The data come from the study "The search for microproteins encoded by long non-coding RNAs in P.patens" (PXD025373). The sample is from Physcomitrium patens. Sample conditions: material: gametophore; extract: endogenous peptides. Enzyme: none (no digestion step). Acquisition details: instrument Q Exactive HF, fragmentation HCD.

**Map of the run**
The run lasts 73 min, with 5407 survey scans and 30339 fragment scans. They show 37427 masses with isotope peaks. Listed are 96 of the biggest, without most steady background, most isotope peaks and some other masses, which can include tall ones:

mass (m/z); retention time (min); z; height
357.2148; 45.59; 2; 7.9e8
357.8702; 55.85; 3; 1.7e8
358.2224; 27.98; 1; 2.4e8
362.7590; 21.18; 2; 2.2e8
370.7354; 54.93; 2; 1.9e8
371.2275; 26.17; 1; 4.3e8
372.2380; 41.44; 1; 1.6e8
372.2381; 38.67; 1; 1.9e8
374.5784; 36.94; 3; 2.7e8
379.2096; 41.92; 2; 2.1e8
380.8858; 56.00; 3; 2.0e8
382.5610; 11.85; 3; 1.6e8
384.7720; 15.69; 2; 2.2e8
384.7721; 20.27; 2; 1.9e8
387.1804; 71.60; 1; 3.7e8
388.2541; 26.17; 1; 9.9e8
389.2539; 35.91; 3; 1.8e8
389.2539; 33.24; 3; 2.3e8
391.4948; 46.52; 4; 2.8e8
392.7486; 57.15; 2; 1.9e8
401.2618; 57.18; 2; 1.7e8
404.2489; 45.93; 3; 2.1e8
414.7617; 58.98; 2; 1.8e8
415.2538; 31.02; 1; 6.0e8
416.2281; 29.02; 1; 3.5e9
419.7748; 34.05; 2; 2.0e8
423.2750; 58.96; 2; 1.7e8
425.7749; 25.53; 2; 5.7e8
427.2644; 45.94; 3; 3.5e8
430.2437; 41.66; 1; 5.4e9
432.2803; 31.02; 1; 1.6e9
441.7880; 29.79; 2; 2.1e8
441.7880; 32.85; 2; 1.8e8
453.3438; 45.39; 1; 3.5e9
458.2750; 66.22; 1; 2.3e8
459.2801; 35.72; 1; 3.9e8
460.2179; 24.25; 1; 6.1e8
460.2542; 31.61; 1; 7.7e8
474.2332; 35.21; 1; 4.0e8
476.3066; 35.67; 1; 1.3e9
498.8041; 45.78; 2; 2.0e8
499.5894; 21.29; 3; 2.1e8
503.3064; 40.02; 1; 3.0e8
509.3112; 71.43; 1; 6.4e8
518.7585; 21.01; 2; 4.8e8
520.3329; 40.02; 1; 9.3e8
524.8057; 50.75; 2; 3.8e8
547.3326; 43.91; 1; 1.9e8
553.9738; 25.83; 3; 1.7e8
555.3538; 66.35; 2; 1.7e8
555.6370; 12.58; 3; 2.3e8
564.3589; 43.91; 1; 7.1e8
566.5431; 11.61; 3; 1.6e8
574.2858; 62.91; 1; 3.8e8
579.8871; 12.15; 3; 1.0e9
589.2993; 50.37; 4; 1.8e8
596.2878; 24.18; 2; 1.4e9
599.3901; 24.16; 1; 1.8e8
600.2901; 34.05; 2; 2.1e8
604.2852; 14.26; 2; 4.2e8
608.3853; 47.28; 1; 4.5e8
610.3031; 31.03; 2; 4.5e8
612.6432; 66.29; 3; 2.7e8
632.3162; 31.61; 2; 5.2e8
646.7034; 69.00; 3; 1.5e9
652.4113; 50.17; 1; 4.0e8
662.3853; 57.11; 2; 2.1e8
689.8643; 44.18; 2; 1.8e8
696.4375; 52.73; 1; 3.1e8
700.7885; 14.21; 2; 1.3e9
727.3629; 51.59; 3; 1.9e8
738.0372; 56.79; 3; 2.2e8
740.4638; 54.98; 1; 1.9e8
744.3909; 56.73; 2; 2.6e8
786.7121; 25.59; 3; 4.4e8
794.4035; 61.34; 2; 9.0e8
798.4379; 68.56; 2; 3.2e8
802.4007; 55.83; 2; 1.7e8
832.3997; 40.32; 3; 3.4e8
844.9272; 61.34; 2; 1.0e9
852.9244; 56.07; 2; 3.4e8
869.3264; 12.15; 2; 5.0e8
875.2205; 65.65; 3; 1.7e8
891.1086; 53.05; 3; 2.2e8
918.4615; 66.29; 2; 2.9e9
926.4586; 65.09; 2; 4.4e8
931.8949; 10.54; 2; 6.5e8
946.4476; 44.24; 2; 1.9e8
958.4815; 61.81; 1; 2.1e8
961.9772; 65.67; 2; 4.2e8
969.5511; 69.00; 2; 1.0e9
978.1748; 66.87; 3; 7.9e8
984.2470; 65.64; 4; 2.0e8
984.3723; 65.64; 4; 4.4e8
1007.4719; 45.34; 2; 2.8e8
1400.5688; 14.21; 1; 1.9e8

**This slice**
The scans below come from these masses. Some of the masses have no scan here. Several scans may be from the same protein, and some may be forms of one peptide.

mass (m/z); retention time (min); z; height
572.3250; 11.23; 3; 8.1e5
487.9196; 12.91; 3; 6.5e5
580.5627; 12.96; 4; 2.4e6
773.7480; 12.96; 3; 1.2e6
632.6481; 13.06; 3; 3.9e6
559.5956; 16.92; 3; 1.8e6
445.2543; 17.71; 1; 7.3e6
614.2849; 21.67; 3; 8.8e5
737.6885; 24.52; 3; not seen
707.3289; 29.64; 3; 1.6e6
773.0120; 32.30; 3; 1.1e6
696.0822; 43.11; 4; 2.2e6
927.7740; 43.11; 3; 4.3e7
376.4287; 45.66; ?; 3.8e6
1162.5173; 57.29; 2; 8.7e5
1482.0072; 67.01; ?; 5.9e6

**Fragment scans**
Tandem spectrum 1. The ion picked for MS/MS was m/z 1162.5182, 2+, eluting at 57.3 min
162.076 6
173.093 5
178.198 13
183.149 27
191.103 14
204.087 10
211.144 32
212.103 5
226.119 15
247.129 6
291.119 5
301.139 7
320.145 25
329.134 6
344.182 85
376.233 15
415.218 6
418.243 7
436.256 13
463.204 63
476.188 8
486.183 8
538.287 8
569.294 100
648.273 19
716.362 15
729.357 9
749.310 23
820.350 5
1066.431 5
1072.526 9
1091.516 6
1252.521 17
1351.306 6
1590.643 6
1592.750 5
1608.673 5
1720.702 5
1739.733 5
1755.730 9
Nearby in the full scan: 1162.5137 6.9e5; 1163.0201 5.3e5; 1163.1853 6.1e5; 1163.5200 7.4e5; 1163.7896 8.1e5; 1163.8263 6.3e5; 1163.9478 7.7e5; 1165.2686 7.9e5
Peak labels:
m/z 247.129: y2 +ID
m/z 344.182: y3 +P
m/z 415.218: y4 +A
m/z 569.294: y6 +PG
m/z 716.362: y7 +F
m/z 1072.526: y11
m/z 1066.431: b11
m/z 1608.673: b17
m/z 1755.730: b18 +F
m/z 486.183: b5-H2O
m/z 1590.643: b17-H2O
m/z 173.093: int. TA
m/z 183.149: int. PI-CO
m/z 211.144: int. PI
m/z 226.119: int. PGA
m/z 436.256: int. PGAPI
Top hit: SEDTAPTSGGYADPTSAFPGAPID (confidence 90%)
Protein: Dehydrin (LOC112282923, A9U2L3)

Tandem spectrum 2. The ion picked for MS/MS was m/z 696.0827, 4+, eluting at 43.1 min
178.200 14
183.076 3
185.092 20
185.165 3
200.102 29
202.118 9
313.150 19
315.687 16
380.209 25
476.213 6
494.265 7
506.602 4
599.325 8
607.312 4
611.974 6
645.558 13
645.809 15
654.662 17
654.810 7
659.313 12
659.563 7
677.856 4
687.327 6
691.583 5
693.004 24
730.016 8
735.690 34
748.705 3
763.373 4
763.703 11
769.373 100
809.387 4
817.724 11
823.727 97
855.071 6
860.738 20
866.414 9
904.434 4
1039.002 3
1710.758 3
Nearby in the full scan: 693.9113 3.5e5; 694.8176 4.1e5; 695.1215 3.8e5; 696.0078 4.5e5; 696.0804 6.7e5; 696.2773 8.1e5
Peak labels:
m/z 315.687: y5^2+
m/z 380.209: y6^2+ +E
m/z 494.265: y8^2+ +LD
m/z 607.312: y10^2+ +PE
m/z 611.974: y15^3+
m/z 654.662: y16^3+ +Q
m/z 1039.002: y17^2+ +D
m/z 693.004: y17^3+
m/z 735.690: y18^3+ +Q
m/z 769.373: y19^3+ +T
m/z 823.727: y20^3+ +Y
m/z 866.414: y21^3+ +Q
m/z 185.092: b2 +(+42.01)-AA
m/z 313.150: b3 +Q
m/z 476.213: b4 +Y
m/z 691.583: precursor-H2O^4+
m/z 200.102: int. AQ
Top hit: (+42.01)-AAQYTQDQSTEFRPELDEPRRTT (confidence 99%)
Protein: Dehydrin (LOC112282923, A9U2L3)

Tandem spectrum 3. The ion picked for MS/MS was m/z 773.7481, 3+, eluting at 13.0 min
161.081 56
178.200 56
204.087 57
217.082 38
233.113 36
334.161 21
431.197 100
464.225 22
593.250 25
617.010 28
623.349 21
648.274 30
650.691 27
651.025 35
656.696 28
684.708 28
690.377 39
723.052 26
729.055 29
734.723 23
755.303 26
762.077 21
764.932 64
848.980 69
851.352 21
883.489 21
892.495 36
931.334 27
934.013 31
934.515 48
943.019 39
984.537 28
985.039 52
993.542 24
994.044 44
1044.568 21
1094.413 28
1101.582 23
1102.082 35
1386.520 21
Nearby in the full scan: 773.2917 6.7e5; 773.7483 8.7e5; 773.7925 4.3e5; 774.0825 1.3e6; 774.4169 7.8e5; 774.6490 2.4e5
Peak labels:
m/z 233.113: y2 +DV
m/z 334.161: y3 +T
m/z 764.932: b14^2+
m/z 848.980: b16^2+ +PA
m/z 892.495: b17^2+ +S
m/z 943.019: b18^2+ +T
m/z 993.542: b19^2+ +T
m/z 1101.582: b21^2+ +TD
m/z 883.489: b17-H2O^2+
m/z 934.013: b18-H2O^2+
m/z 984.537: b19-H2O^2+
m/z 934.515: b18-H2O^2+ isotope
m/z 985.039: b19-H2O^2+ isotope
m/z 994.044: b19^2+ isotope
m/z 1102.082: b21^2+ isotope
Top hit: TKIKEKLPGHHSTAPASTTTDV (confidence 90%)
Protein: Dehydrin (LOC112282923, A9U2L3)

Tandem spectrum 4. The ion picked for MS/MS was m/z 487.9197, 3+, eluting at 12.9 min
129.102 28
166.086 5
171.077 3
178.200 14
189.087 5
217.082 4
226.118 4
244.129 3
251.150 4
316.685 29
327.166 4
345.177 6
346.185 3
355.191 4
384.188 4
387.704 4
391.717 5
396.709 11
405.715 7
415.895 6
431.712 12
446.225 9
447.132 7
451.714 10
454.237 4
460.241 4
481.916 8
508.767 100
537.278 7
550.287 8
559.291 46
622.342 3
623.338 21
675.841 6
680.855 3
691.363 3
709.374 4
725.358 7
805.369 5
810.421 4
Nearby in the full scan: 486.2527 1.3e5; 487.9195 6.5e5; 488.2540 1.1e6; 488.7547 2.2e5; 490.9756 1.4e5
Peak labels:
m/z 316.685: y5^2+
m/z 460.241: y8^2+ +ASE
m/z 508.767: y9^2+ +P
m/z 559.291: y10^2+ +T
m/z 623.338: y11^2+ +K
m/z 415.895: y11^3+
m/z 680.855: y12^2+ +D
m/z 454.237: y12^3+
m/z 217.082: b2 +TD
m/z 345.177: b3 +K
m/z 446.225: b4 +T
m/z 550.287: y10-H2O^2+
m/z 327.166: b3-H2O
m/z 189.087: a2
m/z 481.916: precursor-H2O^3+
m/z 244.129: int. DK
Top hit: TDKTPASEPRGFR (confidence 99%)
Protein: Dehydrin (LOC112282923, A9U2L3)

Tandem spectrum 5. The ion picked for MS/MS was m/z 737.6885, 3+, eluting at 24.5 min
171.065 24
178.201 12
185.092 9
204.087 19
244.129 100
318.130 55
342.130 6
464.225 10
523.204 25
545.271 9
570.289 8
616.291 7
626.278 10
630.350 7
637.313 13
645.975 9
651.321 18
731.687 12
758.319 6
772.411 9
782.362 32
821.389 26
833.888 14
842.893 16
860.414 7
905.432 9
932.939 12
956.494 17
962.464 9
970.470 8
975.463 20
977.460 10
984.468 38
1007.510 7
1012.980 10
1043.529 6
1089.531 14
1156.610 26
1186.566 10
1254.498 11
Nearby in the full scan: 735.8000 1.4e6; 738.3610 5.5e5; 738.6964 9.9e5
Peak labels:
m/z 244.129: y2 +PQ
m/z 570.289: y6
m/z 970.470: y18^2+
m/z 651.321: b5
m/z 782.362: b6 +M
m/z 1007.510: b8 +PK
m/z 821.389: b14^2+
m/z 905.432: b16^2+ +PA
m/z 984.468: b18^2+ +GT
m/z 975.463: b18-H2O^2+
m/z 731.687: precursor-H2O^3+
m/z 318.130: int. TSE
Top hit: RDEHIMPKPTSEGYPAGTPQ (confidence 90%)
Protein: Dehydrin (LOC112282923, A9U2L3)

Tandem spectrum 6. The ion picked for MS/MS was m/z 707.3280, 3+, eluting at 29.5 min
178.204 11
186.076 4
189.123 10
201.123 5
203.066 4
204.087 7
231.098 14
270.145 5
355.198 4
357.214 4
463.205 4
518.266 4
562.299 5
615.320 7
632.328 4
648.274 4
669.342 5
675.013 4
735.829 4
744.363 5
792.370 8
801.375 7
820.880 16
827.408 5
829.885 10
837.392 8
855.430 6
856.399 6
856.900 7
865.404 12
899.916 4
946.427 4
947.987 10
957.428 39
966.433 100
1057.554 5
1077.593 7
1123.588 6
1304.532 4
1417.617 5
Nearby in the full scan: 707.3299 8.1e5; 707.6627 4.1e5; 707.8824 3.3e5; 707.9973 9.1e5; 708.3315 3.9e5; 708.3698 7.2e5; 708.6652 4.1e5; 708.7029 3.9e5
Peak labels:
m/z 189.123: y2 +LG
m/z 632.328: y7
m/z 801.375: b15^2+
m/z 829.885: b16^2+ +G
m/z 865.404: b17^2+ +A
m/z 966.433: b19^2+ +SD
m/z 735.829: b14-H2O^2+
m/z 792.370: b15-H2O^2+
m/z 820.880: b16-H2O^2+
m/z 856.399: b17-H2O^2+
m/z 899.916: b18-H2O^2+
m/z 957.428: b19-H2O^2+
m/z 231.098: a2
m/z 203.066: int. DS
m/z 357.214: int. KLD
m/z 856.900: b17-H2O^2+ isotope
Top hit: EEGAKLDQDSDRSGLGASDLG (confidence 90%)
Protein: Dehydrin (LOC112282923, A9U2L3)

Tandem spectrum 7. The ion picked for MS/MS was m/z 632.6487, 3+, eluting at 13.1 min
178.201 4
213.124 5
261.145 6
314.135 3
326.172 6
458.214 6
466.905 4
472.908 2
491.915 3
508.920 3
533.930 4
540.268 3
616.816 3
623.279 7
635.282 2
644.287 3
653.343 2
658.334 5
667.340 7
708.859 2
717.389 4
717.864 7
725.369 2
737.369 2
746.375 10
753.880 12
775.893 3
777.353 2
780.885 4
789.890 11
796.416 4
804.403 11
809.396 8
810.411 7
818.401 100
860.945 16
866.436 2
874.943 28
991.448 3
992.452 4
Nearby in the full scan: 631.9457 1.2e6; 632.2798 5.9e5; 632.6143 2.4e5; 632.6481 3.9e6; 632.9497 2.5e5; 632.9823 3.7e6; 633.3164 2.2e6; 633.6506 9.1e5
Peak labels:
m/z 261.145: y2 +LE
m/z 616.816: b11^2+
m/z 667.340: b12^2+ +T
m/z 717.864: b13^2+ +T
m/z 746.375: b14^2+ +G
m/z 789.890: b15^2+ +S
m/z 818.401: b16^2+ +G
m/z 874.943: b17^2+ +L
m/z 658.334: b12-H2O^2+
m/z 708.859: b13-H2O^2+
m/z 737.369: b14-H2O^2+
m/z 780.885: b15-H2O^2+
m/z 809.396: b16-H2O^2+
m/z 866.436: b17-NH3^2+
Top hit: EPRRTTTTTTSTTGSGLE (confidence 90%)
Protein: Dehydrin (LOC112282923, A9U2L3)

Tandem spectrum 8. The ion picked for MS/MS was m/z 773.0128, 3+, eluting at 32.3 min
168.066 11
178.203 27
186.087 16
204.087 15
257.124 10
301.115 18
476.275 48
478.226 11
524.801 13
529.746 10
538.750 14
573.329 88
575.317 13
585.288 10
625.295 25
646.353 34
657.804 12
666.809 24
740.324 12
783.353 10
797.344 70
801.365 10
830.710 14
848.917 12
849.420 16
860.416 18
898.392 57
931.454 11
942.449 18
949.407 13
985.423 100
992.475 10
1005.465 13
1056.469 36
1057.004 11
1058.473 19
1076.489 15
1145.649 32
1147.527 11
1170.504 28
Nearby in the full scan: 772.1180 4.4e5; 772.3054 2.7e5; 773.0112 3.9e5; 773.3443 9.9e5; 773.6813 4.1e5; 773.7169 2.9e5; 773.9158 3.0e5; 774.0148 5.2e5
Peak labels:
m/z 478.226: y4
m/z 625.295: y5 +F
m/z 740.324: y6 +D
m/z 797.344: y7 +G
m/z 898.392: y8 +T
m/z 985.423: y9 +S
m/z 1056.469: y10 +A
m/z 1170.504: y11 +N
m/z 801.365: b7
m/z 1076.489: b10 +FGA
m/z 538.750: b10^2+
m/z 1147.527: b11 +A
m/z 666.809: b13^2+ +NA
m/z 783.353: b7-H2O
m/z 1058.473: b10-H2O
m/z 529.746: b10-H2O^2+
m/z 657.804: b13-H2O^2+
m/z 186.087: int. AN
m/z 257.124: int. AAN
m/z 585.288: int. PKTEE
Top hit: ESPKTEEFGAANASTGDFDRTS (confidence 99%)
Protein: Dehydrin (LOC112282923, A9U2L3)

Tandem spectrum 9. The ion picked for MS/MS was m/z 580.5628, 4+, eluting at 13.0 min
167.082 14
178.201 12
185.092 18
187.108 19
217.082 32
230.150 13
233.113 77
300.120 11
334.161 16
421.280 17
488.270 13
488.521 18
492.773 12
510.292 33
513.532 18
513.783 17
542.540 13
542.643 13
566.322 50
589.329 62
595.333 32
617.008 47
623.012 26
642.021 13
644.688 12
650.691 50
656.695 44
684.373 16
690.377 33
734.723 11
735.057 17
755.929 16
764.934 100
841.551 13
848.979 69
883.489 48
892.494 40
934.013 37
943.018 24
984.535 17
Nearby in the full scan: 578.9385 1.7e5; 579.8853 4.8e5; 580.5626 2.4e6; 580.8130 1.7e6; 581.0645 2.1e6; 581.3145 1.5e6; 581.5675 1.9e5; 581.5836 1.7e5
Same neutral mass as scan 3, in a different charge state and at about the same time. Shared peaks include scan 3's b14^2+, b16^2+, b17^2+, b18^2+, y2 and y3.
Peak labels:
m/z 233.113: y2 +DV
m/z 334.161: y3 +T
m/z 230.150: b2 +TK
m/z 841.551: b7
m/z 421.280: b7^2+
m/z 764.934: b14^2+
m/z 510.292: b14^3+
m/z 542.643: b15^3+ +P
m/z 848.979: b16^2+ +A
m/z 566.322: b16^3+
m/z 892.494: b17^2+ +S
m/z 595.333: b17^3+
m/z 943.018: b18^2+ +T
m/z 734.723: b21^3+ +TTD
m/z 755.929: b14-H2O^2+
m/z 883.489: b17-H2O^2+
m/z 934.013: b18-H2O^2+
m/z 984.535: b19-H2O^2+
m/z 217.082: int. TD
m/z 735.057: b21^3+ isotope
Top hit: TKIKEKLPGHHSTAPASTTTDV (confidence 90%)
Protein: Dehydrin (LOC112282923, A9U2L3)

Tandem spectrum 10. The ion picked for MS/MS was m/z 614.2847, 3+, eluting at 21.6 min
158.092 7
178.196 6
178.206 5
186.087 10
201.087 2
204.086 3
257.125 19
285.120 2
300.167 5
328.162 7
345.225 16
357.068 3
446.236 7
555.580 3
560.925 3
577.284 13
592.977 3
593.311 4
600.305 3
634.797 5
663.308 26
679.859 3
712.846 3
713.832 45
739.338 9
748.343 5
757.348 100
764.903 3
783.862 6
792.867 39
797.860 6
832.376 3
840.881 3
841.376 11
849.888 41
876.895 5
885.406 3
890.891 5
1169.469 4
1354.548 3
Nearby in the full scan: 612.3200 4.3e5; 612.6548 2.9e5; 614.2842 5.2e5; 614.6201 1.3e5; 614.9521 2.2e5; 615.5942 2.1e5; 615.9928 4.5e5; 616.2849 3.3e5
Peak labels:
m/z 345.225: y3 +GLR
m/z 446.236: y8^2+
m/z 577.284: y10^2+ +FD
m/z 634.797: y11^2+ +D
m/z 663.308: y12^2+ +G
m/z 713.832: y13^2+ +T
m/z 757.348: y14^2+ +S
m/z 792.867: y15^2+ +A
m/z 849.888: y16^2+ +N
m/z 885.406: y17^2+ +A
m/z 257.125: b3 +AAN
m/z 328.162: b4 +A
m/z 158.092: y1-NH3
m/z 748.343: y14-H2O^2+
m/z 783.862: y15-H2O^2+
m/z 840.881: y16-H2O^2+
m/z 841.376: y16-NH3^2+
m/z 876.895: y17-NH3^2+
m/z 300.167: a4
m/z 186.087: int. AN
Top hit: AANASTGDFDRTSSDGLR (confidence 99%)
Protein: Dehydrin (LOC112282923, A9U2L3)

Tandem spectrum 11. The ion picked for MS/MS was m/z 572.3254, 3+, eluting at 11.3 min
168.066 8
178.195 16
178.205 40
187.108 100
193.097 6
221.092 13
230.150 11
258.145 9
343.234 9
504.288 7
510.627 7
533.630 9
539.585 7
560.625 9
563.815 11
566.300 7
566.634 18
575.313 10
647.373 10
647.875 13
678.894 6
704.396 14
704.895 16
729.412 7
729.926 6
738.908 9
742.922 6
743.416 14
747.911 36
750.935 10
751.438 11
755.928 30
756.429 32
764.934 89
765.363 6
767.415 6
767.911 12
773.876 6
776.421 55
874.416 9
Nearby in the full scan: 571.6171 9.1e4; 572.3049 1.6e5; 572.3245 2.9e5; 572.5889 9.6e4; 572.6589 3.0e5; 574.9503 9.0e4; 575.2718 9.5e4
Peak labels:
m/z 187.108: y2 +PA
m/z 258.145: y3 +A
m/z 874.416: y9
m/z 743.416: y14^2+
m/z 230.150: b2 +TK
m/z 343.234: b3 +I
m/z 678.894: b12^2+
m/z 729.412: b13^2+ +T
m/z 764.934: b14^2+ +A
m/z 755.928: b14-H2O^2+
m/z 756.429: b14-H2O^2+ isotope
Top hit: TKIKEKLPGHHSTAPA (confidence 90%)
Protein: Dehydrin (LOC112282923, A9U2L3)

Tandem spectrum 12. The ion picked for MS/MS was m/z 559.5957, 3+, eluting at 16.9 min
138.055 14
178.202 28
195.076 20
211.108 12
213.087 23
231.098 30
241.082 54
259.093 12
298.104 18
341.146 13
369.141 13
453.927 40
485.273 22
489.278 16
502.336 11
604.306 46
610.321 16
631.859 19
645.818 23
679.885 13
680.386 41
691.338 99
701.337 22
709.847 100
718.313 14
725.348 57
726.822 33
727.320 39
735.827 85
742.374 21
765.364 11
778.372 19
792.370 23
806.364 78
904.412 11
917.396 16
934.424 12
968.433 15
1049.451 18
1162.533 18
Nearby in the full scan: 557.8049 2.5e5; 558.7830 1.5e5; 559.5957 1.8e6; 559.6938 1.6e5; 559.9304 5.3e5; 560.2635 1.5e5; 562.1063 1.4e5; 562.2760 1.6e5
Peak labels:
m/z 489.278: y5
m/z 604.306: y6 +D
m/z 691.338: y7 +S
m/z 806.364: y8 +D
m/z 934.424: y9 +Q
m/z 1049.451: y10 +D
m/z 1162.533: y11 +L
m/z 645.818: y12^2+ +K
m/z 709.847: y14^2+ +GA
m/z 259.093: b2 +EE
m/z 917.396: y9-NH3
m/z 701.337: y14-NH3^2+
m/z 765.364: y15-H2O^2+
m/z 241.082: b2-H2O
m/z 298.104: b3-H2O
m/z 369.141: b4-H2O
m/z 610.321: b6-H2O
m/z 725.348: b7-H2O
m/z 968.433: b9-H2O
m/z 735.827: b14-H2O^2+
m/z 792.370: b15-H2O^2+
m/z 231.098: a2
m/z 485.273: int. KLDQ
Top hit: EEGAKLDQDSDRSGLG (confidence 99%)
Protein: Dehydrin (LOC112282923, A9U2L3)

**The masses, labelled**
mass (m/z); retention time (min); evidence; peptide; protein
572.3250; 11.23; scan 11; TKIKEKLPGHHSTAPA; Dehydrin (A9U2L3)
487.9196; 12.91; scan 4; TDKTPASEPRGFR; Dehydrin (A9U2L3)
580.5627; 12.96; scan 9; TKIKEKLPGHHSTAPASTTTDV; Dehydrin (A9U2L3)
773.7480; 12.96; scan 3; TKIKEKLPGHHSTAPASTTTDV; Dehydrin (A9U2L3)
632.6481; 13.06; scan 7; EPRRTTTTTTSTTGSGLE; Dehydrin (A9U2L3)
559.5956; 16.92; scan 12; EEGAKLDQDSDRSGLG; Dehydrin (A9U2L3)
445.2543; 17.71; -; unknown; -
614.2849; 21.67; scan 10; AANASTGDFDRTSSDGLR; Dehydrin (A9U2L3)
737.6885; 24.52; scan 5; RDEHIMPKPTSEGYPAGTPQ; Dehydrin (A9U2L3)
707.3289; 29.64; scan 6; EEGAKLDQDSDRSGLGASDLG; Dehydrin (A9U2L3)
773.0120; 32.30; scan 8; ESPKTEEFGAANASTGDFDRTS; Dehydrin (A9U2L3)
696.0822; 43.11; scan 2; (+42.01)-AAQYTQDQSTEFRPELDEPRRTT; Dehydrin (A9U2L3)
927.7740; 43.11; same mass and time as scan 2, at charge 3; (+42.01)-AAQYTQDQSTEFRPELDEPRRTT; Dehydrin (A9U2L3)
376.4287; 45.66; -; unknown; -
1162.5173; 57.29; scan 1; SEDTAPTSGGYADPTSAFPGAPID; Dehydrin (A9U2L3)
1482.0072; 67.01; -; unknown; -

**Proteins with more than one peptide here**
- Scans 1, 2, 3, 4, 5, 6, 7, 8, 9, 10, 11 and 12: 11 peptides of Dehydrin (LOC112282923, A9U2L3). These scans cover residues 2-36, 74-114, 132-195 and 269-290 of its 290 residues.